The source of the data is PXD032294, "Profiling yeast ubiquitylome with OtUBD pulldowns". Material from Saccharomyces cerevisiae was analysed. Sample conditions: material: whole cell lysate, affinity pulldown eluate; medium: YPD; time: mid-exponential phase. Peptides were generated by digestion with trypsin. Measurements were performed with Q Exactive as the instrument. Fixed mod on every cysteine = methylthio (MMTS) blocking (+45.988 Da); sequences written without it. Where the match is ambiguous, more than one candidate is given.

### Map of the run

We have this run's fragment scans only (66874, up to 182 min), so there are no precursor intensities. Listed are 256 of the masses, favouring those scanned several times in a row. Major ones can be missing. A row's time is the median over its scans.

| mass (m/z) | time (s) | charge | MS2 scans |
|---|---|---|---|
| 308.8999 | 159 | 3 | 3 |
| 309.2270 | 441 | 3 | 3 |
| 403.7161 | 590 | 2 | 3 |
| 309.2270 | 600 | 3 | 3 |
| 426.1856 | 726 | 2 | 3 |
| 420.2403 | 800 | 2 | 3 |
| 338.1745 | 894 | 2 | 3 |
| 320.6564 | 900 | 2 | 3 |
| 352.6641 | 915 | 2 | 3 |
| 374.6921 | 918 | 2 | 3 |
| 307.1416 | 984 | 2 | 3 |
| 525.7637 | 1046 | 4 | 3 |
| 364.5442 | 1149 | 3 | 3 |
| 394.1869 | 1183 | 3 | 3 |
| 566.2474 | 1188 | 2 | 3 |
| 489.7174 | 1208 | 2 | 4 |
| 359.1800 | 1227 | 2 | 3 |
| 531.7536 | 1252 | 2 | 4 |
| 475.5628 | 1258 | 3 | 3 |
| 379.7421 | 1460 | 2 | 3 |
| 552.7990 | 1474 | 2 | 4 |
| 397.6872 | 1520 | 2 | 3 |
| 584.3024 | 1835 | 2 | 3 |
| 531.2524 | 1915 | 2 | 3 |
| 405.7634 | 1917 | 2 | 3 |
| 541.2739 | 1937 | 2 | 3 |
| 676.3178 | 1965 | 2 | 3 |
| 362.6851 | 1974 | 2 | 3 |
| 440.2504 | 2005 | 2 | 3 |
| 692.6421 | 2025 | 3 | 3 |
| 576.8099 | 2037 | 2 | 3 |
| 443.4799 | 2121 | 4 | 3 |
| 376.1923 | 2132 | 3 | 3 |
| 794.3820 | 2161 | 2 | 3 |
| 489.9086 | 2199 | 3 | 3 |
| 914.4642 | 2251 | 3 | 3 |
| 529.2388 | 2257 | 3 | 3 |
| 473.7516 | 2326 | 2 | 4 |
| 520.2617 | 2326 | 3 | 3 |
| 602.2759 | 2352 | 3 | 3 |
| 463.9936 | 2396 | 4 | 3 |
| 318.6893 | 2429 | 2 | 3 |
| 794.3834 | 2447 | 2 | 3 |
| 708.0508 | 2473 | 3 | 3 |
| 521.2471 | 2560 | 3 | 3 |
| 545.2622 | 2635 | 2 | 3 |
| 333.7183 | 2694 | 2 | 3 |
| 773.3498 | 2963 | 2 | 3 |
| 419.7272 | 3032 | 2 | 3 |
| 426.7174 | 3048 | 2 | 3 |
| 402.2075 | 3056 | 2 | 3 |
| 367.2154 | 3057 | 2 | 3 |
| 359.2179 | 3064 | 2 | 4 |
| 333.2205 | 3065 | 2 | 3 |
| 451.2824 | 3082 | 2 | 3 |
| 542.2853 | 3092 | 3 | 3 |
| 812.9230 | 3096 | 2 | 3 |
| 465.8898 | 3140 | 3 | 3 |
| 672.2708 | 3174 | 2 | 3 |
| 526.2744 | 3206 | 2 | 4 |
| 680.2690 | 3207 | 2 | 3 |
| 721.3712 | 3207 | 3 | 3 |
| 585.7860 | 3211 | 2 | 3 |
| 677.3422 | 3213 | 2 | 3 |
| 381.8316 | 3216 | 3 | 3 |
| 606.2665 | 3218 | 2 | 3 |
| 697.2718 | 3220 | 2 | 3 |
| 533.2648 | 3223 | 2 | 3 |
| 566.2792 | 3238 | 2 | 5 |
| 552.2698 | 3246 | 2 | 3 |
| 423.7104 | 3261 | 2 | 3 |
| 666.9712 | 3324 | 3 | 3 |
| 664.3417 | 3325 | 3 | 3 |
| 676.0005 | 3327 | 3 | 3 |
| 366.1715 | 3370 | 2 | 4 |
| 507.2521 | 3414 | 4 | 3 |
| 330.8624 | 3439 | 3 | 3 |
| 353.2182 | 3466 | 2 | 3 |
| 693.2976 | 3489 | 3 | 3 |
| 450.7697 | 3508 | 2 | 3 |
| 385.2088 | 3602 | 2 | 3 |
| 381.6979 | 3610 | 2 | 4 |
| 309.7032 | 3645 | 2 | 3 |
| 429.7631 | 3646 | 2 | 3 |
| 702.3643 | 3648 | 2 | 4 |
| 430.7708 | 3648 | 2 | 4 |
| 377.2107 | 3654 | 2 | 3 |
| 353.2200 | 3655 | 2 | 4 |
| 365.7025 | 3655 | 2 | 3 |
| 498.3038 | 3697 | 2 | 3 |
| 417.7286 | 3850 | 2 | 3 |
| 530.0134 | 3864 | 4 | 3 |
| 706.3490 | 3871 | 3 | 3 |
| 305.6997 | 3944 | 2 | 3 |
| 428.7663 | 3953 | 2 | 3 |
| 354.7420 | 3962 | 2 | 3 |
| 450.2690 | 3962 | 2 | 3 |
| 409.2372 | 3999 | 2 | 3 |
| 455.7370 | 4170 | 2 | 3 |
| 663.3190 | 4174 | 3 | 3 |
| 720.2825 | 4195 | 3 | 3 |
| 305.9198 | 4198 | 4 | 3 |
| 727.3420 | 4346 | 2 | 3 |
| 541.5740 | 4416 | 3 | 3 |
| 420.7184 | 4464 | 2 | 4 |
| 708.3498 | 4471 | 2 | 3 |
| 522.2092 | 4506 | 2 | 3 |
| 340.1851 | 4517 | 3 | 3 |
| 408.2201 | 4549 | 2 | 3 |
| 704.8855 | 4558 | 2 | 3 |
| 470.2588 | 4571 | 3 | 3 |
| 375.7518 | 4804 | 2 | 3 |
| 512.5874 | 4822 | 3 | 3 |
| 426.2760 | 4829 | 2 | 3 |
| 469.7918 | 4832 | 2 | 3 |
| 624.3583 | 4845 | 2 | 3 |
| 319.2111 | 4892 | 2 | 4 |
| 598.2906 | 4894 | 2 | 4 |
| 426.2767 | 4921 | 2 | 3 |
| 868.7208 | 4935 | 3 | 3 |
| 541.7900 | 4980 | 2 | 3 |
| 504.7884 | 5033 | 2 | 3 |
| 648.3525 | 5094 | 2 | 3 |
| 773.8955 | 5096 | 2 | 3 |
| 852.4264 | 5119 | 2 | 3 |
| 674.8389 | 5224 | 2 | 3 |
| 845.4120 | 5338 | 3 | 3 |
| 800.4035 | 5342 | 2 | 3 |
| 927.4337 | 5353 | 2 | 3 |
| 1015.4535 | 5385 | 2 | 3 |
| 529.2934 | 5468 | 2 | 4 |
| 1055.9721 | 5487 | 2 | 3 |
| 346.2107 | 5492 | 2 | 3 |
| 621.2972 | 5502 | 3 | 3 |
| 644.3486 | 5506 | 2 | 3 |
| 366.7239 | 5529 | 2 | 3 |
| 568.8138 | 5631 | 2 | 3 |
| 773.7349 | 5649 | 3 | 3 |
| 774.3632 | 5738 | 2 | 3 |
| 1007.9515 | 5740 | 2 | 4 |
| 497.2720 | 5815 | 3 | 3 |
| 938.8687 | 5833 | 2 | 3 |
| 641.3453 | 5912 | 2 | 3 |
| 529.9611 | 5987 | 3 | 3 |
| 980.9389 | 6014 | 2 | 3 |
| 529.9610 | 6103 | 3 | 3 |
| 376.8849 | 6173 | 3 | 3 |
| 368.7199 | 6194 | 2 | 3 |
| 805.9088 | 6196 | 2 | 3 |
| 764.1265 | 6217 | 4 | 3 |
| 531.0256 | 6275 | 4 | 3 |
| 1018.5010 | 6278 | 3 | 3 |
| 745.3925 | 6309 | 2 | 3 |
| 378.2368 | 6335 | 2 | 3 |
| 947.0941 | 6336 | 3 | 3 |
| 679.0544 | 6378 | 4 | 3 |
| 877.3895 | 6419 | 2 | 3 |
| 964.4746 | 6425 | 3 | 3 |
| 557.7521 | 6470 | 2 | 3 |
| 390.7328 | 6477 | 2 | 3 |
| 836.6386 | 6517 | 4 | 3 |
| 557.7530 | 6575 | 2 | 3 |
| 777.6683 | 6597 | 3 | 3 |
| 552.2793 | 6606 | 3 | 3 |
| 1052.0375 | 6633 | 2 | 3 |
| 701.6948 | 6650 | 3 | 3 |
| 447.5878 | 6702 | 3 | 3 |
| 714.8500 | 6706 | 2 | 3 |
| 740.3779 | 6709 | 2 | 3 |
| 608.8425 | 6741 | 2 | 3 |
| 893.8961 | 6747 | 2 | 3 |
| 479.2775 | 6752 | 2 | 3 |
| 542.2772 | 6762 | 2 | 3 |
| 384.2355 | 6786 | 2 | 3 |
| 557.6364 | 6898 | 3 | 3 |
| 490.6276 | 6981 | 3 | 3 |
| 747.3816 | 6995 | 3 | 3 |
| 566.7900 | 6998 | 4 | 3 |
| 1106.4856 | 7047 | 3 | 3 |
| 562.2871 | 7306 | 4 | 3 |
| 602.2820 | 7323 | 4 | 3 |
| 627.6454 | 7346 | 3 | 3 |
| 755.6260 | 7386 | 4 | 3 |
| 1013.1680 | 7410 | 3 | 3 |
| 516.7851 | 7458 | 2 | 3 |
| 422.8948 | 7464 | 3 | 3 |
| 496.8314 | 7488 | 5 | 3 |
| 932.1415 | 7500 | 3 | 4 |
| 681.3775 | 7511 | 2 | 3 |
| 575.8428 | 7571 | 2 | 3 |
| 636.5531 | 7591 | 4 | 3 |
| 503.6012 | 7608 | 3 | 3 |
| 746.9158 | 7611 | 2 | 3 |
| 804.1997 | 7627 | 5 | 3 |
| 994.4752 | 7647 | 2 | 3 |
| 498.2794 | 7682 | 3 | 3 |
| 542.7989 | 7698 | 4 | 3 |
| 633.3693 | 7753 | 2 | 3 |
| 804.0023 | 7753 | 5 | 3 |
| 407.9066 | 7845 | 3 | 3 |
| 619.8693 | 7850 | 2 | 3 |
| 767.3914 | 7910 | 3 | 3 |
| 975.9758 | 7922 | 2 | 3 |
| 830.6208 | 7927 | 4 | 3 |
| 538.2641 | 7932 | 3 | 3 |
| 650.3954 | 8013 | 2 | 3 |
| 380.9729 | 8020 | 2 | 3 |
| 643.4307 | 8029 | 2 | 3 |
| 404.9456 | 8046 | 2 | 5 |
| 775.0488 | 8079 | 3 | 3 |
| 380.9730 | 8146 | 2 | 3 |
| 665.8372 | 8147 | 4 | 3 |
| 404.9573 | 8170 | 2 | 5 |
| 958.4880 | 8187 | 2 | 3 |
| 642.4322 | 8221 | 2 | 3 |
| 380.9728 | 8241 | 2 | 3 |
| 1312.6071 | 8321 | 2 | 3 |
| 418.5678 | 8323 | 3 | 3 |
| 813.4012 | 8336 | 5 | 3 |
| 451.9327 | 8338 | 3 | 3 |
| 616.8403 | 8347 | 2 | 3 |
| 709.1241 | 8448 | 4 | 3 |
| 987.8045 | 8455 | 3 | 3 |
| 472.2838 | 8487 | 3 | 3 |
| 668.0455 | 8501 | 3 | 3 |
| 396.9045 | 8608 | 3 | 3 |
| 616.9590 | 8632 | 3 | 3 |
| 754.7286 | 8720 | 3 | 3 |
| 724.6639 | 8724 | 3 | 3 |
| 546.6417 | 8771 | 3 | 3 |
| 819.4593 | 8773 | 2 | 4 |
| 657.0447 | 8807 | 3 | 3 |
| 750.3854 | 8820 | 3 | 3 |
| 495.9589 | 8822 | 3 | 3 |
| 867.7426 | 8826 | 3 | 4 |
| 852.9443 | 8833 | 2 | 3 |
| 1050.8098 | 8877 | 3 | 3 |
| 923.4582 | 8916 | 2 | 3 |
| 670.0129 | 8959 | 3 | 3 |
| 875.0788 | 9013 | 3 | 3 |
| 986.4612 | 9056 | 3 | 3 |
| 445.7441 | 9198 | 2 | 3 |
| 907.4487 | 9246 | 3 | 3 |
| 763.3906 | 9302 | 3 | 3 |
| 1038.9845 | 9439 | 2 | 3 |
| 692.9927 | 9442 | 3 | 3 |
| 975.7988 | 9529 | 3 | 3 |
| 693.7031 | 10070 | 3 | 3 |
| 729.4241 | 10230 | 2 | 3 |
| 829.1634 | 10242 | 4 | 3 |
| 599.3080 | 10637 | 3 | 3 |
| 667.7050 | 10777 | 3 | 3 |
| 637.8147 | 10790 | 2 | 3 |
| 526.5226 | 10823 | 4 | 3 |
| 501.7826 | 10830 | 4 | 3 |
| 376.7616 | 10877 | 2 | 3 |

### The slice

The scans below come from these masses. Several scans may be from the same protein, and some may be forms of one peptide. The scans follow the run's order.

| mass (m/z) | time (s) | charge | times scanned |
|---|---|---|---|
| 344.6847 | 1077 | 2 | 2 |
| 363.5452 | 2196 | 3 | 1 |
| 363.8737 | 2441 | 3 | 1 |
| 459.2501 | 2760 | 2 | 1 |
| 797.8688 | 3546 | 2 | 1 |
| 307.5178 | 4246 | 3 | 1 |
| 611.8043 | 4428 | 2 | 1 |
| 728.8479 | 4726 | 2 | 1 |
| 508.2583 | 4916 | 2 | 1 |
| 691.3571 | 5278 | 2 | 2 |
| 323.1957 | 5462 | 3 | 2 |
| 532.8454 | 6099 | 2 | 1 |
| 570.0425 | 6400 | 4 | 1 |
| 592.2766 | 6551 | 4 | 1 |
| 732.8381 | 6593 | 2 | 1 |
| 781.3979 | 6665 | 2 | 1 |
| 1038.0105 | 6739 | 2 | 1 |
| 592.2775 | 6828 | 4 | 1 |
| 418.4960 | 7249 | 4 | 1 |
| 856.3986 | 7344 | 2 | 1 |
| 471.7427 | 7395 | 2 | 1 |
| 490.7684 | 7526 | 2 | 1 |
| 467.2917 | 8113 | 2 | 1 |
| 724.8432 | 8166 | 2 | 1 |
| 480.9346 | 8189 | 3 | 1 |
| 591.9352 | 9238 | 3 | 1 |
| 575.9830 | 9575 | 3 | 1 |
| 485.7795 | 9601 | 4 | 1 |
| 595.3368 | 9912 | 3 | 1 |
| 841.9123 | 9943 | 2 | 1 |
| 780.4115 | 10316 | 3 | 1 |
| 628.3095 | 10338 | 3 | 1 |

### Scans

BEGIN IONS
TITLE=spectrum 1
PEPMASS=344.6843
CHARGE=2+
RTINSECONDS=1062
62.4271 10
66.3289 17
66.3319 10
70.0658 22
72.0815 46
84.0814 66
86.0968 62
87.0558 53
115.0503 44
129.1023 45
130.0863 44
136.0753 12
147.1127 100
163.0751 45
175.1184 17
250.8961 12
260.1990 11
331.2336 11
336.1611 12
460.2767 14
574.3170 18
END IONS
Suggested sequence: GGNEAIK (firm)
From: Protein MRH1 (MRH1, Q12117) (or a close relative)
Peaks accounted for: {"84.08": "Imm-K-NH3", "86.10": "Imm-L/I", "87.06": "a2", "115.05": "b2", "129.10": "y1-H2O", "130.09": "y1-NH3", "147.11": "y1", "260.20": "y2", "331.23": "y3", "460.28": "y4", "574.32": "y5"}

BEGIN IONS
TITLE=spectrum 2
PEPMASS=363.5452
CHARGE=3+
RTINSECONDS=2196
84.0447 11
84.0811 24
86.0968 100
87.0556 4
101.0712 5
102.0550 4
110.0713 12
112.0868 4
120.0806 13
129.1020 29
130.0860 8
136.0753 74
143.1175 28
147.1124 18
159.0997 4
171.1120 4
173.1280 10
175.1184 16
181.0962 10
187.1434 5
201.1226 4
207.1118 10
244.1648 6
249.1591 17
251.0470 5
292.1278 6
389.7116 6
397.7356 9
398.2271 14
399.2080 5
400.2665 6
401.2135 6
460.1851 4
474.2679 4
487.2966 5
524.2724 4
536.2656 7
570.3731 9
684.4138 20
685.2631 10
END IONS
Suggested sequence: LYQNGIRPK (firm)
From: Ran GTPase-activating protein 1 (RNA1, P11745)
Peaks accounted for: {"84.04": "Imm-Q-NH3", "84.08": "Imm-K-NH3", "86.10": "Imm-L/I", "87.06": "Imm-N", "101.07": "Imm-Q", "112.09": "Imm-R-NH3", "129.10": "y1-H2O", "130.09": "y1-NH3", "136.08": "Imm-Y", "143.12": "GI-CO internal", "147.11": "y1", "171.11": "GI internal", "244.16": "y2", "249.16": "a2", "292.13": "YQ internal", "398.23": "y7-NH3++", "400.27": "y3", "570.37": "y5", "684.41": "y6"}

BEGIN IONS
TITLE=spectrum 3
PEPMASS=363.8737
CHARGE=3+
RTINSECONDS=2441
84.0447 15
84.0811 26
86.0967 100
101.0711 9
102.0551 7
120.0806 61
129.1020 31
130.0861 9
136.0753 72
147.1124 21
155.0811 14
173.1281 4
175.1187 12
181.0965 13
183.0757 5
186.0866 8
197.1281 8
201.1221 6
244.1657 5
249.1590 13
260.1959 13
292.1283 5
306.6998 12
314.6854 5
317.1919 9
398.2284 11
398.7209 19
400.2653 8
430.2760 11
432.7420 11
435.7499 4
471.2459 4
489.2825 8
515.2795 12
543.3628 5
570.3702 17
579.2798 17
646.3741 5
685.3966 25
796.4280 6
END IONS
Against scan 2, the neutral mass is about 0.99 Da heavier. The peaks in common include that scan's y1, y2, y3 and y5. Shifted by that mass: that scan's y6 to 685.40.
Suggested sequence: LYQN[+0.9840]GIRPK (firm)
From: Ran GTPase-activating protein 1 (RNA1, P11745)
Peaks accounted for: {"84.04": "Imm-Q-NH3", "84.08": "Imm-K-NH3", "86.10": "Imm-L/I", "101.07": "Imm-Q", "129.10": "y1-H2O", "130.09": "y1-NH3", "136.08": "Imm-Y", "147.11": "y1", "244.17": "y2", "249.16": "a2", "292.13": "YQ internal", "398.72": "y7-NH3++", "400.27": "y3", "570.37": "y5", "685.40": "y6", "796.43": "y7-NH3"}

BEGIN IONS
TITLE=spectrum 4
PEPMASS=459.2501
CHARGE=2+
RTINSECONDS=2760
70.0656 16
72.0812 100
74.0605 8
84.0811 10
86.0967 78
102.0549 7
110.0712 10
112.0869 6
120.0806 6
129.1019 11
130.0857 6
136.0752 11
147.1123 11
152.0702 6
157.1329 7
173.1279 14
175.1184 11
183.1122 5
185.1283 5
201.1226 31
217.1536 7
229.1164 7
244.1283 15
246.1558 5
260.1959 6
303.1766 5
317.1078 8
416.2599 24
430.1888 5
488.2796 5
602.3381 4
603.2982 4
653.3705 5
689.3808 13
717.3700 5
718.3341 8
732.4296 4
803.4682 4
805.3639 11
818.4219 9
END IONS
Suggested sequence: VESNDIIK (firm)
From: Ribosome biogenesis protein UTP30 (UTP30, P36144)
Peaks accounted for: {"72.08": "Imm-V", "84.08": "Imm-K-NH3", "86.10": "Imm-L/I", "102.05": "Imm-E", "129.10": "y1-H2O", "130.09": "y1-NH3", "147.11": "y1", "201.12": "a2", "229.12": "b2", "260.20": "y2", "317.11": "SND internal", "430.19": "b4", "689.38": "y6", "818.42": "y7"}

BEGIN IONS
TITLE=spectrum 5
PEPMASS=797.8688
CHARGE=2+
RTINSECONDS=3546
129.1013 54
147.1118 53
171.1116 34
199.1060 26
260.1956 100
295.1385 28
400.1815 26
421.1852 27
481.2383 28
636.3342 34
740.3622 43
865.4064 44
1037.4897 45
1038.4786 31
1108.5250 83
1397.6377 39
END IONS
Suggested sequence: TPNSSATANN[+0.9840]NFDIK (fair) / TPNSSATAN[+0.9840]NNFDIK (speculative)
The fragments leave the site open.
From: Ribose-phosphate pyrophosphokinase 5 (PRS5, Q12265)
Peaks accounted for under the best match: {"129.10": "y1-H2O", "147.11": "y1", "171.11": "a2", "199.11": "b2", "260.20": "y2", "295.14": "b3-H2O", "400.18": "b4", "636.33": "y5", "865.41": "y7", "1037.49": "y9", "1108.53": "y10"}

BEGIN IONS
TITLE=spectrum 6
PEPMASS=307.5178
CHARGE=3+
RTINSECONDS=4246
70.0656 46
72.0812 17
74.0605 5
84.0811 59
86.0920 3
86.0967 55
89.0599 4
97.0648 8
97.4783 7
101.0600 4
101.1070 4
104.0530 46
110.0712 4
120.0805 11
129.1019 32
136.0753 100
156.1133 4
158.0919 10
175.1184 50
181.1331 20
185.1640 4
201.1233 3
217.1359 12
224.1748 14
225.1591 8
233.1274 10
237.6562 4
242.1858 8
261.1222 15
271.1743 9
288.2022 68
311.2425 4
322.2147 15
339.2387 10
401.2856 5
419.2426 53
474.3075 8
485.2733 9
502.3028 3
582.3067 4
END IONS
Suggested sequence: KLPYMIR (firm)
From: Ribosome biogenesis protein UTP30 (UTP30, P36144)
Peaks accounted for: {"70.07": "Imm-P", "84.08": "Imm-K-NH3", "86.10": "Imm-L/I", "101.11": "a1", "104.05": "Imm-M", "136.08": "Imm-Y", "158.09": "y1-NH3", "175.12": "y1", "224.17": "b2-H2O", "225.16": "b2-NH3", "233.13": "PY-CO internal", "242.19": "b2", "261.12": "PY internal", "271.17": "y2-NH3", "288.20": "y2", "311.24": "a3", "322.21": "b3-NH3", "339.24": "b3", "419.24": "y3", "474.31": "a4", "485.27": "b4-NH3", "502.30": "b4", "582.31": "y4"}

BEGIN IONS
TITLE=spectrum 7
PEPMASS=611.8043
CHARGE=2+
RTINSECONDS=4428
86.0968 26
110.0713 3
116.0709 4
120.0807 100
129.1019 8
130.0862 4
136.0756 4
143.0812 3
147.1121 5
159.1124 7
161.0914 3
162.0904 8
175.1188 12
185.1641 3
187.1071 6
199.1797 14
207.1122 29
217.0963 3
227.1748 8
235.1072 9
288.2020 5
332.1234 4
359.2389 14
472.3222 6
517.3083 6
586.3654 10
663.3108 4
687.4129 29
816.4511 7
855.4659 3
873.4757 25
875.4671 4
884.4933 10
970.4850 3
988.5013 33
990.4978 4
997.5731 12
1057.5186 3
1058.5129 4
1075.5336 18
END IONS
Suggested sequence: FSN[+0.9840]GETNIALR (firm)
From: Ribose-phosphate pyrophosphokinase 5 (PRS5, Q12265)
Peaks accounted for: {"86.10": "Imm-L/I", "120.08": "Imm-F", "175.12": "y1", "207.11": "a2", "217.10": "b2-H2O", "235.11": "b2", "288.20": "y2", "332.12": "b3-H2O", "359.24": "y3", "472.32": "y4", "586.37": "y5", "687.41": "y6", "816.45": "y7", "855.47": "y8-H2O", "873.48": "y8", "970.49": "y9-H2O", "988.50": "y9", "1057.52": "y10-H2O", "1058.51": "y10-NH3", "1075.53": "y10"}

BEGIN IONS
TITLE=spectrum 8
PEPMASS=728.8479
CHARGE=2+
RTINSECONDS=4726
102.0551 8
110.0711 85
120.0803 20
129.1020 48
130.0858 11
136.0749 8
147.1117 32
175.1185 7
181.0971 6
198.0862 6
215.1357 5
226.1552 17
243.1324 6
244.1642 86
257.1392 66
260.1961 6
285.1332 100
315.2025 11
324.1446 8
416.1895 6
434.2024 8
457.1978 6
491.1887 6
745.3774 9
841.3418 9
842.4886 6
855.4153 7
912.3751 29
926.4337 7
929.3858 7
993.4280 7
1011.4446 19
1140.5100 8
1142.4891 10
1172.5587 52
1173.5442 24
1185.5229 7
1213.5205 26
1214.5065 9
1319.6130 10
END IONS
Suggested sequence: HFGPSDAEAVMAPK (firm)
From: Protein MRH1 (MRH1, Q12117)
Peaks accounted for: {"102.06": "Imm-E", "110.07": "Imm-H", "120.08": "Imm-F", "129.10": "y1-H2O", "130.09": "y1-NH3", "147.11": "y1", "226.16": "y2-H2O", "244.16": "y2", "257.14": "a2", "285.13": "b2", "315.20": "y3", "324.14": "b3-H2O", "745.38": "y7", "841.34": "b8", "912.38": "b9", "993.43": "b10-H2O", "1011.44": "b10", "1142.49": "b11", "1172.56": "y12", "1185.52": "a12", "1213.52": "b12", "1319.61": "y13"}

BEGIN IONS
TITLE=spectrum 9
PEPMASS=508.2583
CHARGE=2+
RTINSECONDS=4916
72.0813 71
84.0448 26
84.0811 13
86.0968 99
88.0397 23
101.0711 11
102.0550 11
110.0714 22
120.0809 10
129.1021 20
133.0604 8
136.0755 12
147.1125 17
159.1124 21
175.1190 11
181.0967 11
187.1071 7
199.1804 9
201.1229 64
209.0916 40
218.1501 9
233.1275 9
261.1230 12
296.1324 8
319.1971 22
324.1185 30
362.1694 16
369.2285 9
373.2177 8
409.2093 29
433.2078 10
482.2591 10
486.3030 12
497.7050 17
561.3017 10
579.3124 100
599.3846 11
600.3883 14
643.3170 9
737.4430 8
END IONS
Suggested sequence: [-17.0265]-QPDIPYTAK (firm)
From: Ribose-phosphate pyrophosphokinase 5 (PRS5, Q12265)
Peaks accounted for: {"84.04": "a1", "84.08": "Imm-K-NH3", "86.10": "Imm-L/I", "88.04": "Imm-D", "101.07": "Imm-Q", "129.10": "y1-H2O", "136.08": "Imm-Y", "147.11": "y1", "181.10": "a2", "201.12": "y2-NH3", "209.09": "b2", "218.15": "y2", "233.13": "PY-CO internal", "261.12": "PY internal", "319.20": "y3", "324.12": "b3", "362.17": "PYT internal", "433.21": "PYTA internal", "482.26": "y4", "561.30": "y5-H2O", "579.31": "y5"}

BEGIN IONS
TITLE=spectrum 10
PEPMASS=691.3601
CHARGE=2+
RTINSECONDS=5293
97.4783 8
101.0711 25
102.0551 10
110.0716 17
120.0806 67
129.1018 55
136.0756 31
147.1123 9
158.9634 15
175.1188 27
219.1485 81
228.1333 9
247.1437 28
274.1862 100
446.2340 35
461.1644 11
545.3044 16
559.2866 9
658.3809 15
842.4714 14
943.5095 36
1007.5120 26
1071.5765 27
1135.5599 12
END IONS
Suggested sequence: FVQTTM[+15.9949]LVGDVR (firm)
From: Ribose-phosphate pyrophosphokinase 5 (PRS5, Q12265)
Peaks accounted for: {"101.07": "Imm-Q", "120.08": "Imm-F", "175.12": "y1", "219.15": "a2", "228.13": "VQ internal", "247.14": "b2", "274.19": "y2", "446.23": "y4", "545.30": "y5", "559.29": "b5-H2O", "658.38": "y6", "842.47": "y8-CH4SO", "1007.51": "y9", "1071.58": "y10-CH4SO", "1135.56": "y10"}

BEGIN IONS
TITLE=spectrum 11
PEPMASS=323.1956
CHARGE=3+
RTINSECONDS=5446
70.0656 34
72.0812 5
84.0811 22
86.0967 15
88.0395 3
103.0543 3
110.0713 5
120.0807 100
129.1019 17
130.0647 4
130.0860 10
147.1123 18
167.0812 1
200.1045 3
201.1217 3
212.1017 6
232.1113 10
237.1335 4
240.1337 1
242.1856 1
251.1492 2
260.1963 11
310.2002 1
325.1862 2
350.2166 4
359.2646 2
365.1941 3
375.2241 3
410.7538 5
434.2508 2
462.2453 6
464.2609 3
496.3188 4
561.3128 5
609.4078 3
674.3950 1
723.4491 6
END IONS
Suggested sequence: FPNLHVLK (firm)
From: Ran GTPase-activating protein 1 (RNA1, P11745)
Peaks accounted for: {"70.07": "Imm-P", "72.08": "Imm-V", "84.08": "Imm-K-NH3", "86.10": "Imm-L/I", "110.07": "Imm-H", "120.08": "Imm-F", "129.10": "y1-H2O", "130.09": "y1-NH3", "147.11": "y1", "212.10": "PN internal", "237.13": "HV internal", "242.19": "y2-H2O", "251.15": "LH internal", "260.20": "y2", "325.19": "PNL internal", "350.22": "LHV internal", "359.26": "y3", "365.19": "NLH internal", "410.75": "y7++", "462.25": "PNLH internal", "464.26": "NLHV internal", "496.32": "y4", "561.31": "PNLHV internal", "609.41": "y5", "674.40": "PNLHVL internal", "723.45": "y6"}

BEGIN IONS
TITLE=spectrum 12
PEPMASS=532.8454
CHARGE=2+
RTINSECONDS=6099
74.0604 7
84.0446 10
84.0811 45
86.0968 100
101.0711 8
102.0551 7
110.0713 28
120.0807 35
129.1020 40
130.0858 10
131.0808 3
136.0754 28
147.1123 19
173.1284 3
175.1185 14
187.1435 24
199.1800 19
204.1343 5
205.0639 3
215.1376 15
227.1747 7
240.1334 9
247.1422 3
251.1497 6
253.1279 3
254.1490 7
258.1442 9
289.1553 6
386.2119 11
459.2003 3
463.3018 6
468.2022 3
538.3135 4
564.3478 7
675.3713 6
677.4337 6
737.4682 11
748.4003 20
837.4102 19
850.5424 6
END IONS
Suggested sequence: TLLHVLLQK (firm)
From: YAP1-binding protein 1 (YBP1, P38315)
Peaks accounted for: {"74.06": "a1", "84.04": "Imm-Q-NH3", "84.08": "Imm-K-NH3", "86.10": "Imm-L/I", "101.07": "Imm-Q", "110.07": "Imm-H", "129.10": "y1-H2O", "130.09": "y1-NH3", "147.11": "y1", "187.14": "a2", "199.18": "LL-CO internal", "215.14": "b2", "227.17": "LL internal", "251.15": "LH internal", "258.14": "y2-NH3", "463.30": "LLHV internal", "564.35": "b5", "677.43": "b6", "737.47": "y6", "850.54": "y7"}

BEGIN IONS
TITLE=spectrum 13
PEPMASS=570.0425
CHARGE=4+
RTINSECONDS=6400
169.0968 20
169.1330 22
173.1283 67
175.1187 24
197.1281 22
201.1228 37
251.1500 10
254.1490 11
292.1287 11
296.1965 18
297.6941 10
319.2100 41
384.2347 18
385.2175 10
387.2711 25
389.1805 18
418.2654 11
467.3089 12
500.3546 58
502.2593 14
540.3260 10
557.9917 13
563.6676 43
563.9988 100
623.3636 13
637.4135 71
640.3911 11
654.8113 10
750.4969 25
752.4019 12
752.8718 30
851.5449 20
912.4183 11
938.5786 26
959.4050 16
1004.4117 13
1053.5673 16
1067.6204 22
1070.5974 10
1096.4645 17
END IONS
Suggested sequence: YKEIVDKNESLNDYFTGIK as its M+1 isotope (tentative)
From: YAP1-binding protein 1 (YBP1, P38315), if the peptide is right
Peaks accounted for: {"201.12": "y4-NH3++", "418.27": "y4"}

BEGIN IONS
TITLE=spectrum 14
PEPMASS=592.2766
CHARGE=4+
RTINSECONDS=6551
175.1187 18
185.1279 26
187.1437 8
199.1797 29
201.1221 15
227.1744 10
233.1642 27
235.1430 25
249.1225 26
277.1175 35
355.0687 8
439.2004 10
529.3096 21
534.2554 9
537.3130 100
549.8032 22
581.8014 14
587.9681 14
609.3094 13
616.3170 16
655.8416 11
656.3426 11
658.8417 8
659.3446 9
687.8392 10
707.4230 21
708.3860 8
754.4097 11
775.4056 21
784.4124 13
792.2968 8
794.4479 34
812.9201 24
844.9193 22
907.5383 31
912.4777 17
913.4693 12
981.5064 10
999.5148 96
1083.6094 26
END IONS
Suggested sequence: IFCMHGGLSPDLNSM[+15.9949]EQIRR (good)
From: Serine/threonine-protein phosphatase PP1-2 (GLC7, P32598)
Peaks accounted for: {"175.12": "y1", "233.16": "a2", "549.80": "y9-CH4SO++", "581.80": "y9++", "655.84": "y11-CH4SO++", "656.34": "y11-CH4SO++ M+1", "687.84": "y11++", "792.30": "b7", "812.92": "y15-CH4SO++", "844.92": "y15++"}

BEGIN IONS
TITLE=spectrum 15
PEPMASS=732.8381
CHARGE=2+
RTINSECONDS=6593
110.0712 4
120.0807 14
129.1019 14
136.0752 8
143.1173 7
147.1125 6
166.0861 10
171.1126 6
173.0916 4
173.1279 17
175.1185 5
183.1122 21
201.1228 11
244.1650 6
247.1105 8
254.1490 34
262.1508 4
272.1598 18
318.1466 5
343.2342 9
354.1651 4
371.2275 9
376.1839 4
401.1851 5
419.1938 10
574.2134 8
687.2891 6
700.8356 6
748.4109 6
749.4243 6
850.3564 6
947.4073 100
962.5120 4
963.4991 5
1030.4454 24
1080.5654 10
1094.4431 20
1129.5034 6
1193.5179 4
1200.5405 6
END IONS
Suggested sequence: VTAVM[+15.9949]PYLCYSR (firm)
From: Ribose-phosphate pyrophosphokinase 5 (PRS5, Q12265)
Peaks accounted for: {"136.08": "Imm-Y", "143.12": "AV-CO internal", "171.11": "AV internal", "173.09": "TA internal", "173.13": "a2", "175.12": "y1", "183.11": "b2-H2O", "201.12": "b2", "244.17": "a3", "247.11": "VM[+15.9949] internal", "254.15": "b3-H2O", "262.15": "y2", "272.16": "b3", "318.15": "AVM[+15.9949] internal", "343.23": "a4", "371.23": "b4", "419.19": "TAVM[+15.9949] internal", "574.21": "y4", "687.29": "y5", "700.84": "precursor-CH4SO++", "850.36": "y6", "947.41": "y7", "1030.45": "y8-CH4SO", "1094.44": "y8", "1193.52": "y9"}

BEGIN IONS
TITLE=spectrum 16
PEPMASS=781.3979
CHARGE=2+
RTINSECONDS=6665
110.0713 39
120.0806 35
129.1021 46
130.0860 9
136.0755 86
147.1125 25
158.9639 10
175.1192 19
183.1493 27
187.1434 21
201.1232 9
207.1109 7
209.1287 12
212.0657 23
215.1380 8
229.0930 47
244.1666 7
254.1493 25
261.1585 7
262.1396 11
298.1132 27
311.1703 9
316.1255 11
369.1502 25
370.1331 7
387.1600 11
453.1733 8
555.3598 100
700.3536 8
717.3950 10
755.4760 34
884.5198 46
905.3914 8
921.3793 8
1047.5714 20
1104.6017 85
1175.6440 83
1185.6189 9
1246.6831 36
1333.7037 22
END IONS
Suggested sequence: NNSAAGYESIPGILR (good)
From: tRNA-specific adenosine deaminase subunit TAD2 (TAD2, P47058)
Peaks accounted for: {"136.08": "Imm-Y", "175.12": "y1", "201.12": "SI internal", "212.07": "b2-NH3", "229.09": "b2", "298.11": "b3-H2O", "316.13": "b3", "369.15": "b4-H2O", "370.13": "b4-NH3", "387.16": "b4", "555.36": "y5", "755.48": "y7", "884.52": "y8", "1047.57": "y9", "1104.60": "y10", "1175.64": "y11", "1246.68": "y12", "1333.70": "y13"}

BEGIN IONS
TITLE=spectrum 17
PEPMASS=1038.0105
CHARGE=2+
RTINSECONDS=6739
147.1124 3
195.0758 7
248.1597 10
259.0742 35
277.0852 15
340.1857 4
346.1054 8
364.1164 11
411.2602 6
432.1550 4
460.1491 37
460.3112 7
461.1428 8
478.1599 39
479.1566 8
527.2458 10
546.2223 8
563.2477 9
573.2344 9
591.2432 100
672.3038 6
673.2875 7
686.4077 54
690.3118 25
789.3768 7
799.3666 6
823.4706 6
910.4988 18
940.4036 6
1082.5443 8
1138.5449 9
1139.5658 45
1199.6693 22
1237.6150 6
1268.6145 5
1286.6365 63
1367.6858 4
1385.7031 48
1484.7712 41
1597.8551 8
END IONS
Suggested sequence: [+42.0106]-SM[+15.9949]SNIVVFGGDSHPELVTK (firm)
From: Ribose-phosphate pyrophosphokinase 5 (PRS5, Q12265)
Peaks accounted for: {"147.11": "y1", "248.16": "y2", "259.07": "b2-H2O", "277.09": "b2", "340.19": "PEL internal", "346.11": "b3-H2O", "364.12": "b3", "460.15": "b4-H2O", "460.31": "y4", "478.16": "b4", "527.25": "b5-CH4SO", "563.25": "a5", "573.23": "b5-H2O", "591.24": "b5", "672.30": "b6-H2O", "673.29": "b6-NH3", "686.41": "y6", "690.31": "b6", "789.38": "b7", "823.47": "y7", "910.50": "y8", "1082.54": "y10", "1139.57": "y11", "1268.61": "y12-H2O", "1286.64": "y12", "1367.69": "y13-H2O", "1385.70": "y13", "1484.77": "y14", "1597.86": "y15"}

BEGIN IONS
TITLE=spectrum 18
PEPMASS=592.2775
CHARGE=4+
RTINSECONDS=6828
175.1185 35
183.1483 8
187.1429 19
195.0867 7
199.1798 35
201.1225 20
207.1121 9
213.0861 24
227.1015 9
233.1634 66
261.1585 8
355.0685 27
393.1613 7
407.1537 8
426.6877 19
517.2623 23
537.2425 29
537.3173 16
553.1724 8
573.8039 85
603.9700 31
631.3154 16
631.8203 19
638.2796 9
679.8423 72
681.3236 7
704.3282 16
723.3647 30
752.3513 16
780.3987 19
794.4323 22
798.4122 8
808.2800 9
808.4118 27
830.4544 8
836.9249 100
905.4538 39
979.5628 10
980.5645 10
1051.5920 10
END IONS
Suggested sequence: IFCM[+15.9949]HGGLSPDLNSMEQIRR (firm)
From: Serine/threonine-protein phosphatase PP1-2 (GLC7, P32598)
Peaks accounted for: {"175.12": "y1", "195.09": "HG internal", "201.12": "LS internal", "213.09": "PD internal", "233.16": "a2", "261.16": "b2", "517.26": "y8++", "573.80": "y9++", "603.97": "y16+++", "631.32": "y10++", "631.82": "y10++ M+1", "679.84": "y11++", "723.36": "y12++", "808.41": "y14++", "836.92": "y15++", "905.45": "y16++"}

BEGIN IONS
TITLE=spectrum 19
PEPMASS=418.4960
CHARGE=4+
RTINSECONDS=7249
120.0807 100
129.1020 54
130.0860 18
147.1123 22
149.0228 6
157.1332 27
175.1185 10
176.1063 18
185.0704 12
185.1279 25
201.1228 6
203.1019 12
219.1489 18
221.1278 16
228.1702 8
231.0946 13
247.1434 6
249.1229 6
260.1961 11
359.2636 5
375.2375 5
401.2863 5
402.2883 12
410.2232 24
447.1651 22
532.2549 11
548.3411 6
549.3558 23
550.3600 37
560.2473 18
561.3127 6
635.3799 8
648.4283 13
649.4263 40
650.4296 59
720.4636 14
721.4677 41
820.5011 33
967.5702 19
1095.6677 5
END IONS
Compared with scan 11, this peptide measures about 703.39 Da heavier. The peaks in common include that scan's y1, y2 and y3.
Suggested sequence: VFTEVKFPNLHVLK (firm)
From: Ran GTPase-activating protein 1 (RNA1, P11745)
Peaks accounted for: {"120.08": "Imm-F", "129.10": "y1-H2O", "130.09": "y1-NH3", "147.11": "y1", "219.15": "a2", "247.14": "b2", "260.20": "y2", "359.26": "y3", "375.24": "VKF internal", "548.34": "y9++", "561.31": "PNLHV internal", "820.50": "y7", "967.57": "y8", "1095.67": "y9"}

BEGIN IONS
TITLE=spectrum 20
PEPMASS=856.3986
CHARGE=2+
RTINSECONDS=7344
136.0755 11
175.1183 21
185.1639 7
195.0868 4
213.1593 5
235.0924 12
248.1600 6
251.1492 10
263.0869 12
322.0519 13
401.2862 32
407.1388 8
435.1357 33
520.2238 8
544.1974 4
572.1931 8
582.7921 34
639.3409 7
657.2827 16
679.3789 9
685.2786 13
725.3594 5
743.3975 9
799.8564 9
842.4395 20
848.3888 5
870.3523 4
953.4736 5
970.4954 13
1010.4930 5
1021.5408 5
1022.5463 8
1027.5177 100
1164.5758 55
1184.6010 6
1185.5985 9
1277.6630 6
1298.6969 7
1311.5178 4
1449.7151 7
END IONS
Suggested sequence: ICGDIHGQYYDLLR (firm)
From: Serine/threonine-protein phosphatase PP1-2 (GLC7, P32598)
Peaks accounted for: {"136.08": "Imm-Y", "175.12": "y1", "195.09": "HG internal", "235.09": "a2", "251.15": "IH internal", "263.09": "b2", "322.05": "CGD internal", "401.29": "y3", "407.14": "a4", "435.14": "b4", "582.79": "y9++", "639.34": "y10++", "657.28": "a6", "679.38": "y5", "685.28": "b6", "725.36": "y12++", "799.86": "y13++", "842.44": "y6", "870.35": "b8", "953.47": "y7-NH3", "970.50": "y7", "1010.49": "y8-NH3", "1027.52": "y8", "1164.58": "y9", "1277.66": "y10", "1311.52": "b11", "1449.72": "y12"}

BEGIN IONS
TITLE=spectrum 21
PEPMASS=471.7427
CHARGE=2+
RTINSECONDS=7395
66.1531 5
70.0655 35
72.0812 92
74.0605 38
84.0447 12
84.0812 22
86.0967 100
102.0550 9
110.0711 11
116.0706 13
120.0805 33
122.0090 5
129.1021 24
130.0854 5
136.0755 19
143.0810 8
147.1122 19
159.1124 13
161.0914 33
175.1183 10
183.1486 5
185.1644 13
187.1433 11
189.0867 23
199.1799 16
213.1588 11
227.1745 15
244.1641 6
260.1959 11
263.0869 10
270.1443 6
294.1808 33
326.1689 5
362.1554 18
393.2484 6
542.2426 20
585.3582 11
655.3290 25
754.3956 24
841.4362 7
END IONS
Suggested sequence: TSVLCVFK (firm)
From: YAP1-binding protein 1 (YBP1, P38315)
Peaks accounted for: {"72.08": "Imm-V", "74.06": "a1", "84.08": "Imm-K-NH3", "86.10": "Imm-L/I", "120.08": "Imm-F", "129.10": "y1-H2O", "130.09": "y1-NH3", "147.11": "y1", "161.09": "a2", "185.16": "VL-CO internal", "189.09": "b2", "213.16": "VL internal", "263.09": "LC internal", "270.14": "b3-H2O", "294.18": "y2", "362.16": "VLC internal", "393.25": "y3", "542.24": "y4", "655.33": "y5", "754.40": "y6", "841.44": "y7"}

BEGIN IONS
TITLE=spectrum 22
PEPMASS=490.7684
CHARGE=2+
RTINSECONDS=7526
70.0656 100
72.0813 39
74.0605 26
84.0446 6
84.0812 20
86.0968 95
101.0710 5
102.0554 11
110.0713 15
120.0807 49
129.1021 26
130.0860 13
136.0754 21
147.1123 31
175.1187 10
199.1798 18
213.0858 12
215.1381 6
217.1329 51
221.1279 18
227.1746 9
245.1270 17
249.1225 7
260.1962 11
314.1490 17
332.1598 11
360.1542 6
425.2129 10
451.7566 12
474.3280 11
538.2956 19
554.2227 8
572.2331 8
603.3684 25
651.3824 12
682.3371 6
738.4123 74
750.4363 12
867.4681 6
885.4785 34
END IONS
Suggested sequence: [+42.0106]-STFETLIK (firm)
From: Protein MRH1 (MRH1, Q12117)
Peaks accounted for: {"74.06": "Imm-T", "84.04": "Imm-E-H2O", "84.08": "Imm-K-NH3", "86.10": "Imm-L/I", "102.06": "a1", "120.08": "Imm-F", "129.10": "y1-H2O", "130.09": "y1-NH3", "147.11": "y1", "213.09": "b2-H2O", "260.20": "y2", "360.15": "b3-H2O", "474.33": "y4", "603.37": "y5", "750.44": "y6"}

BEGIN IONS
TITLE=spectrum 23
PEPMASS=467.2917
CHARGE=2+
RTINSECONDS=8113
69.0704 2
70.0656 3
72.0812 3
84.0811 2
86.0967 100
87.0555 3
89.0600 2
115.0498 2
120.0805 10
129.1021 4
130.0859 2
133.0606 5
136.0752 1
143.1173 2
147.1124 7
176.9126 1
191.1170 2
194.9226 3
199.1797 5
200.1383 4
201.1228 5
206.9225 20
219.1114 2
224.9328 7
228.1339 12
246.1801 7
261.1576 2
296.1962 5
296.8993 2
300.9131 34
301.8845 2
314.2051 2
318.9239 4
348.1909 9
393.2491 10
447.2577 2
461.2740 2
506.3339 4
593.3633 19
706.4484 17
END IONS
Suggested sequence: GGIISIFVK (firm)
From: Ribosome biogenesis protein UTP30 (UTP30, P36144)
Peaks accounted for: {"72.08": "Imm-V", "84.08": "Imm-K-NH3", "86.10": "Imm-L/I", "87.06": "a2", "115.05": "b2", "120.08": "Imm-F", "129.10": "y1-H2O", "130.09": "y1-NH3", "147.11": "y1", "200.14": "a3", "201.12": "IS internal", "228.13": "b3", "246.18": "y2", "261.16": "IF internal", "296.20": "IIS-H2O internal", "314.21": "IIS internal", "348.19": "SIF internal", "393.25": "y3", "447.26": "SIFV internal", "461.27": "ISIF internal", "506.33": "y4", "593.36": "y5", "706.45": "y6"}

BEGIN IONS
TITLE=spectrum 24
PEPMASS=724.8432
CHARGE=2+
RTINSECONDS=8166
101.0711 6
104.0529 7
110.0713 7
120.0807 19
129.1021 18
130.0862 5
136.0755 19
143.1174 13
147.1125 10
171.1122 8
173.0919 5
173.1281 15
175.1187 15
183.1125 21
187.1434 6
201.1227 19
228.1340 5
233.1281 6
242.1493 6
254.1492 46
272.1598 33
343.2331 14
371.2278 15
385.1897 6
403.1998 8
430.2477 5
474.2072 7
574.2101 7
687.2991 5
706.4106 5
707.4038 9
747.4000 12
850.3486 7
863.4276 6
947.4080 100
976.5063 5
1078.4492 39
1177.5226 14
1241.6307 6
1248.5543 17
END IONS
Relative to scan 15, this peptide measures about 15.99 Da lighter. The peaks in common include that scan's b2, b3, b4, y1, y4, y5, y6 and y7. Moved by the same mass: scan 15's y8 to 1078.45, y9 to 1177.52.
Suggested sequence: VTAVMPYLCYSR (firm)
From: Ribose-phosphate pyrophosphokinase 5 (PRS5, Q12265)
Peaks accounted for: {"104.05": "Imm-M", "136.08": "Imm-Y", "143.12": "AV-CO internal", "171.11": "AV internal", "173.09": "TA internal", "173.13": "a2", "175.12": "y1", "183.11": "b2-H2O", "201.12": "b2", "254.15": "b3-H2O", "272.16": "b3", "343.23": "a4", "371.23": "b4", "403.20": "TAVM internal", "474.21": "y7++", "574.21": "y4", "687.30": "y5", "850.35": "y6", "947.41": "y7", "1078.45": "y8", "1177.52": "y9", "1248.55": "y10"}

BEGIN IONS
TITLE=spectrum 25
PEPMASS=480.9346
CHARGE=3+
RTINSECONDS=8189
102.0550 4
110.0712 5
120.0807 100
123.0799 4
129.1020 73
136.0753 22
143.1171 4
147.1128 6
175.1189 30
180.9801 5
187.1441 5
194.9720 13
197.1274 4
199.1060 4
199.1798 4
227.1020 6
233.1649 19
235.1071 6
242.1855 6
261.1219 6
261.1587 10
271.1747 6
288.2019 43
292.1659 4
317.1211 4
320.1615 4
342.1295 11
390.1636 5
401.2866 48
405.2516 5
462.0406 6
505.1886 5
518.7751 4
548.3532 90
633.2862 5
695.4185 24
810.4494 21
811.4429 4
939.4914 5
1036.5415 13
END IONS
Suggested sequence: IKYPEN[+0.9840]FFILR (tentative) / IKYPEN[+0.9840]FFLLR (tentative)
The I/L forms fit the peaks equally well.
From: Serine/threonine-protein phosphatase PP1-2 (GLC7, P32598) (or a close relative)
Peaks accounted for under the best match: {"102.06": "Imm-E", "120.08": "Imm-F", "136.08": "Imm-Y", "175.12": "y1", "199.11": "PE-CO internal", "227.10": "PE internal", "233.16": "FI-CO internal", "242.19": "b2", "261.12": "YP internal", "261.16": "FI internal", "271.17": "y2-NH3", "288.20": "y2", "292.17": "KY internal", "342.13": "PEN[+0.9840] internal", "390.16": "YPE internal", "401.29": "y3", "405.25": "b3", "505.19": "YPEN[+0.9840] internal", "518.78": "y8++", "548.35": "y4", "695.42": "y5", "810.45": "y6", "939.49": "y7", "1036.54": "y8"}

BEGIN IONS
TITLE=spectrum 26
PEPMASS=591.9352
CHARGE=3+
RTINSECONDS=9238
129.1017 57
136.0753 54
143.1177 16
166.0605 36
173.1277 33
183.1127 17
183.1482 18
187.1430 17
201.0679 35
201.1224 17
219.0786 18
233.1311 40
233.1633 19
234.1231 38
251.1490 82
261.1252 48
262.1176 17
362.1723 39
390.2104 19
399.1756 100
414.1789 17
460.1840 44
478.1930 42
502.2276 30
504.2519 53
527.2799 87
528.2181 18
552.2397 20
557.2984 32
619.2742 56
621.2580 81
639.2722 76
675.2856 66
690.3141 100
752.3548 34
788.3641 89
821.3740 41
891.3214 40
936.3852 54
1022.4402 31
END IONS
Suggested sequence: IHN[+0.9840]GESISM[+15.9949]LFEHGW (good)
From: Ribose-phosphate pyrophosphokinase 5 (PRS5, Q12265)
Peaks accounted for: {"251.15": "b2", "262.12": "y2", "399.18": "y3", "414.18": "FEH internal", "528.22": "y4", "552.24": "b5", "621.26": "b6-H2O", "639.27": "b6", "675.29": "y5", "752.35": "b7", "788.36": "y6", "821.37": "b8-H2O", "1022.44": "y8"}

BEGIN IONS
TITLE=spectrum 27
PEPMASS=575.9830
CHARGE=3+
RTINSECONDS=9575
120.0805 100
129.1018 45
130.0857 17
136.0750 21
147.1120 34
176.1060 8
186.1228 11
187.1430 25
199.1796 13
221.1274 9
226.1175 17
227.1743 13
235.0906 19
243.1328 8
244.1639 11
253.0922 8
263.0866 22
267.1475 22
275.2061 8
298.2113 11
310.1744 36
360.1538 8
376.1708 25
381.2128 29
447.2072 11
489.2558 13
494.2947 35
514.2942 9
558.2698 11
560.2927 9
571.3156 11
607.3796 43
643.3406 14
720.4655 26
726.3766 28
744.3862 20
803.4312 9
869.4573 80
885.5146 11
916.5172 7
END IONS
Suggested sequence: GKQSLETICLLLAYK (firm)
From: Serine/threonine-protein phosphatase PP1-2 (GLC7, P32598)
Peaks accounted for: {"129.10": "y1-H2O", "130.09": "y1-NH3", "136.08": "Imm-Y", "147.11": "y1", "186.12": "b2", "199.18": "LL-CO internal", "227.17": "LL internal", "235.09": "IC-CO internal", "243.13": "LE internal", "263.09": "IC internal", "298.21": "LLA internal", "310.17": "y2", "376.17": "ICL internal", "381.21": "y3", "489.26": "ICLL internal", "494.29": "y4", "514.29": "b5", "607.38": "y5", "643.34": "b6", "720.47": "y6", "726.38": "b7-H2O", "744.39": "b7", "869.46": "y7"}

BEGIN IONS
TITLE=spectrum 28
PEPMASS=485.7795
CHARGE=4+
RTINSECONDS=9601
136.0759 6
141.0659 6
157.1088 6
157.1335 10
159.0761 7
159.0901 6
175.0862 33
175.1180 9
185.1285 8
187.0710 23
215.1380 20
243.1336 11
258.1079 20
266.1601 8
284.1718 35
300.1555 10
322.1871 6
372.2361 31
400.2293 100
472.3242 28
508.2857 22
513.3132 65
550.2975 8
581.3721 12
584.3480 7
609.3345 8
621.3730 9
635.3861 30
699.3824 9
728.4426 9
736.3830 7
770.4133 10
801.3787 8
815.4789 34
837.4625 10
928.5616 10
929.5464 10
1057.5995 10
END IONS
Suggested sequence: RATAIADALELSFALIHK (firm)
From: Ribose-phosphate pyrophosphokinase 5 (PRS5, Q12265)
Peaks accounted for: {"157.13": "AI-CO internal", "159.08": "AD-CO internal", "185.13": "AI internal", "187.07": "AD internal", "215.14": "LE-CO internal", "243.13": "LE internal", "258.11": "ADA internal", "266.16": "y2-H2O", "284.17": "y2", "300.16": "IAD internal", "372.24": "a4", "400.23": "b4", "513.31": "b5", "581.37": "y5", "584.35": "b6", "621.37": "y11++", "699.38": "b7", "728.44": "y6", "770.41": "b8", "815.48": "y7", "928.56": "y8", "1057.60": "y9"}

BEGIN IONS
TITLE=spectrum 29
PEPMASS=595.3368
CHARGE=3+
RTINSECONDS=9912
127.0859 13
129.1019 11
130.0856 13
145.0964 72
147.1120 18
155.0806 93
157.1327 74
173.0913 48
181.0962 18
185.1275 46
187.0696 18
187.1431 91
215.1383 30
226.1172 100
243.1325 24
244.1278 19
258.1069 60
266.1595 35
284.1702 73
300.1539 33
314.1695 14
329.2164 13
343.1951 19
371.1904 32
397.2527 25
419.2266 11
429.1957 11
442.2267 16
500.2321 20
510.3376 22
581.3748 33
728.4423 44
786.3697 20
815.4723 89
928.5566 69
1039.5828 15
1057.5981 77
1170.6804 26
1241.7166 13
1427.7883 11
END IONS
Against scan 28, this peptide measures about 156.10 Da lighter. Shared peaks include that scan's y2, y5, y6, y7, y8 and y9. Shifted by that mass: scan 28's b4 to 244.13 (b3 here).
Suggested sequence: ATAIADALELSFALIHK (firm)
From: Ribose-phosphate pyrophosphokinase 5 (PRS5, Q12265)
Peaks accounted for: {"129.10": "y1-H2O", "130.09": "y1-NH3", "145.10": "a2", "147.11": "y1", "155.08": "b2-H2O", "157.13": "AI-CO internal", "173.09": "b2", "185.13": "AI internal", "187.07": "AD internal", "215.14": "LE-CO internal", "226.12": "b3-H2O", "243.13": "LE internal", "244.13": "b3", "258.11": "ADA internal", "266.16": "y2-H2O", "284.17": "y2", "300.15": "IAD internal", "314.17": "ALE internal", "371.19": "AIAD internal", "397.25": "y3", "419.23": "LSFA internal", "429.20": "DALE internal", "510.34": "y4", "581.37": "y5", "728.44": "y6", "815.47": "y7", "928.56": "y8", "1039.58": "y9-H2O", "1057.60": "y9", "1170.68": "y10", "1241.72": "y11", "1427.79": "y13"}

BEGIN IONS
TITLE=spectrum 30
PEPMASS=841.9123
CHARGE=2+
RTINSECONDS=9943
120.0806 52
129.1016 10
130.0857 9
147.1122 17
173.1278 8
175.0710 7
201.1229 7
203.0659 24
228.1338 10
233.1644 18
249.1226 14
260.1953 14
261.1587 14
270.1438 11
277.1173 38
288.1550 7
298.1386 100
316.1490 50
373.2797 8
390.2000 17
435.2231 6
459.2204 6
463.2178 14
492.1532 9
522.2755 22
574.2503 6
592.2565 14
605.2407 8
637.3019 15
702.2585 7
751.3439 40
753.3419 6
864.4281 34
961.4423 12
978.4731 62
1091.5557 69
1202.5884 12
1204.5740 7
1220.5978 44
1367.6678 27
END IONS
Suggested sequence: DSLFELNLNDCLLK (firm)
From: Ran GTPase-activating protein 1 (RNA1, P11745)
Peaks accounted for: {"120.08": "Imm-F", "129.10": "y1-H2O", "130.09": "y1-NH3", "147.11": "y1", "173.13": "SL-CO internal", "175.07": "a2", "201.12": "SL internal", "203.07": "b2", "228.13": "LN internal", "233.16": "LF-CO internal", "249.12": "FE-CO internal", "260.20": "y2", "261.16": "LF internal", "277.12": "FE internal", "288.16": "a3", "298.14": "b3-H2O", "316.15": "b3", "373.28": "y3", "390.20": "LFE internal", "435.22": "a4", "463.22": "b4", "492.15": "LNDC internal", "522.28": "y4", "574.25": "b5-H2O", "592.26": "b5", "637.30": "y5", "751.34": "y6", "864.43": "y7", "961.44": "y8-NH3", "978.47": "y8", "1091.56": "y9", "1202.59": "y10-H2O", "1220.60": "y10", "1367.67": "y11"}

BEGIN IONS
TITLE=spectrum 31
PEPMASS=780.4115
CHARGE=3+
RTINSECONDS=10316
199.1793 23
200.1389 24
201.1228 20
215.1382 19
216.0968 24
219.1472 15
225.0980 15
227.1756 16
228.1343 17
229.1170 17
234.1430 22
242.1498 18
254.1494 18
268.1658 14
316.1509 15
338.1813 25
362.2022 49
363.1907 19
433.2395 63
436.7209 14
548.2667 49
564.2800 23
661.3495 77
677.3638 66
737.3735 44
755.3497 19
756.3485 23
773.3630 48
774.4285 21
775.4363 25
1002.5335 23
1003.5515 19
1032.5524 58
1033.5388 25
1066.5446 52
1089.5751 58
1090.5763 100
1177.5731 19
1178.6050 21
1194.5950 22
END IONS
Suggested sequence: HSIPEILQNIQDTINFLTDK (good)
From: Ribosome biogenesis protein UTP30 (UTP30, P36144)
Peaks accounted for: {"225.10": "b2", "338.18": "b3", "363.19": "y3", "564.28": "b5", "677.36": "b6", "737.37": "y6", "1032.55": "b9", "1066.54": "y9", "1177.57": "y10-NH3", "1194.60": "y10"}
Another precursor seems to contribute: QVDLSTEVQFVSDLLIDAGASK, 3+, precursor 779.08. Ions: b2 228.13, y4 362.20, y5 433.24, y6 548.27, y7 661.35, y11 1089.58

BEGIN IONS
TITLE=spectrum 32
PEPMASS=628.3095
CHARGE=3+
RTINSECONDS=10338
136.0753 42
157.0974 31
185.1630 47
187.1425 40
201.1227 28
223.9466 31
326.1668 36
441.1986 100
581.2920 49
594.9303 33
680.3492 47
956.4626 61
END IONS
Suggested sequence: MEPIDDILFEVTDAFK (speculative) / MEPIDDLLFEVTDAFK (speculative)
The I/L forms fit the peaks equally well.
From: YAP1-binding protein 1 (YBP1, P38315), if the peptide is right
Peaks accounted for under the best match: {"441.20": "PIDD internal", "581.29": "y5", "680.35": "y6", "956.46": "y8"}

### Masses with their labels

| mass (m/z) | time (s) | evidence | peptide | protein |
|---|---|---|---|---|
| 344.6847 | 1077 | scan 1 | GGNEAIK | MRH1 (or a close relative) |
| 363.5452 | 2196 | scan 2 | LYQNGIRPK | RNA1 |
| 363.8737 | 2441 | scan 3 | LYQN[+0.9840]GIRPK | RNA1 |
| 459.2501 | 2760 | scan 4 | VESNDIIK | UTP30 |
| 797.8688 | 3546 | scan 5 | TPNSSATANN[+0.9840]NFDIK (site uncertain) | PRS5 |
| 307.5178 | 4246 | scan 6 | KLPYMIR | UTP30 |
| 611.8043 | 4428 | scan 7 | FSN[+0.9840]GETNIALR | PRS5 |
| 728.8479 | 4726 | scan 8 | HFGPSDAEAVMAPK | MRH1 |
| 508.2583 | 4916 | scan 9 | [-17.0265]-QPDIPYTAK | PRS5 |
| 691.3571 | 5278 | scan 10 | FVQTTM[+15.9949]LVGDVR | PRS5 |
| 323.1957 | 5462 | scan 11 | FPNLHVLK | RNA1 |
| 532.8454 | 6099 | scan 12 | TLLHVLLQK | YBP1 |
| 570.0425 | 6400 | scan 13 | YKEIVDKNESLNDYFTGIK as its M+1 isotope (only a guess) | YBP1, if the peptide is right |
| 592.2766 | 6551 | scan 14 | IFCMHGGLSPDLNSM[+15.9949]EQIRR | GLC7 |
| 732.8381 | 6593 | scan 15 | VTAVM[+15.9949]PYLCYSR | PRS5 |
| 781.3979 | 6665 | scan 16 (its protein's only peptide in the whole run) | NNSAAGYESIPGILR | TAD2 (rests on one peptide) |
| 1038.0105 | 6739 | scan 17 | [+42.0106]-SM[+15.9949]SNIVVFGGDSHPELVTK | PRS5 |
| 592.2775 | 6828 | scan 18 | IFCM[+15.9949]HGGLSPDLNSMEQIRR | GLC7 |
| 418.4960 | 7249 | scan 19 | VFTEVKFPNLHVLK | RNA1 |
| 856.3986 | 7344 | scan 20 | ICGDIHGQYYDLLR | GLC7 |
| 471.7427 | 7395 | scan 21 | TSVLCVFK | YBP1 |
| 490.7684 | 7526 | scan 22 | [+42.0106]-STFETLIK | MRH1 |
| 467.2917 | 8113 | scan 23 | GGIISIFVK | UTP30 |
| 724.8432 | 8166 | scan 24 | VTAVMPYLCYSR | PRS5 |
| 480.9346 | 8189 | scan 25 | IKYPEN[+0.9840]FFILR (I or L uncertain) | GLC7 (or a close relative) |
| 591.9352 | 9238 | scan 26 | IHN[+0.9840]GESISM[+15.9949]LFEHGW | PRS5 |
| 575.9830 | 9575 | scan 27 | GKQSLETICLLLAYK | GLC7 |
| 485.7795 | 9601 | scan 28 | RATAIADALELSFALIHK | PRS5 |
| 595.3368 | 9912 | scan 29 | ATAIADALELSFALIHK | PRS5 |
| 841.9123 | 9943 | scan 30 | DSLFELNLNDCLLK | RNA1 |
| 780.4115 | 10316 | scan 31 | HSIPEILQNIQDTINFLTDK | UTP30 |
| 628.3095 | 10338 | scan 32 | MEPIDDILFEVTDAFK (only a guess) | YBP1, if the peptide is right |

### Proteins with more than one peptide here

- Scans 1, 8 and 22: 3 peptides of Protein MRH1 (MRH1, Q12117). These scans cover residues 2-9, 11-17 and 271-284 of its 320 residues. 1 of the peptides could also come from a close relative.
- Scans 2, 3, 11, 19 and 30: 4 peptides of Ran GTPase-activating protein 1 (RNA1, P11745). These scans cover residues 209-217, 260-273 and 283-296 of its 407 residues.
- Scans 4, 6, 23 and 31: 4 peptides of Ribosome biogenesis protein UTP30 (UTP30, P36144). These scans cover residues 2-9, 149-155, 207-226 and 237-245 of its 274 residues.
- Scans 5, 7, 9, 10, 15, 17, 24, 26, 28 and 29: 9 peptides of Ribose-phosphate pyrophosphokinase 5 (PRS5, Q12265). These scans cover residues 2-20, 37-47, 87-107, 165-179, 291-308, 378-389 and 482-496 of its 496 residues.
- Scans 12 and 21: 2 peptides of YAP1-binding protein 1 (YBP1, P38315). These scans cover residues 476-484 and 531-538 of its 674 residues. Scans 13 and 32 may belong here too.
- Scans 14, 18, 20, 25 and 27: 4 peptides of Serine/threonine-protein phosphatase PP1-2 (GLC7, P32598). These scans cover residues 60-73, 96-121 and 168-187 of its 312 residues. 1 of the peptides could also come from a close relative.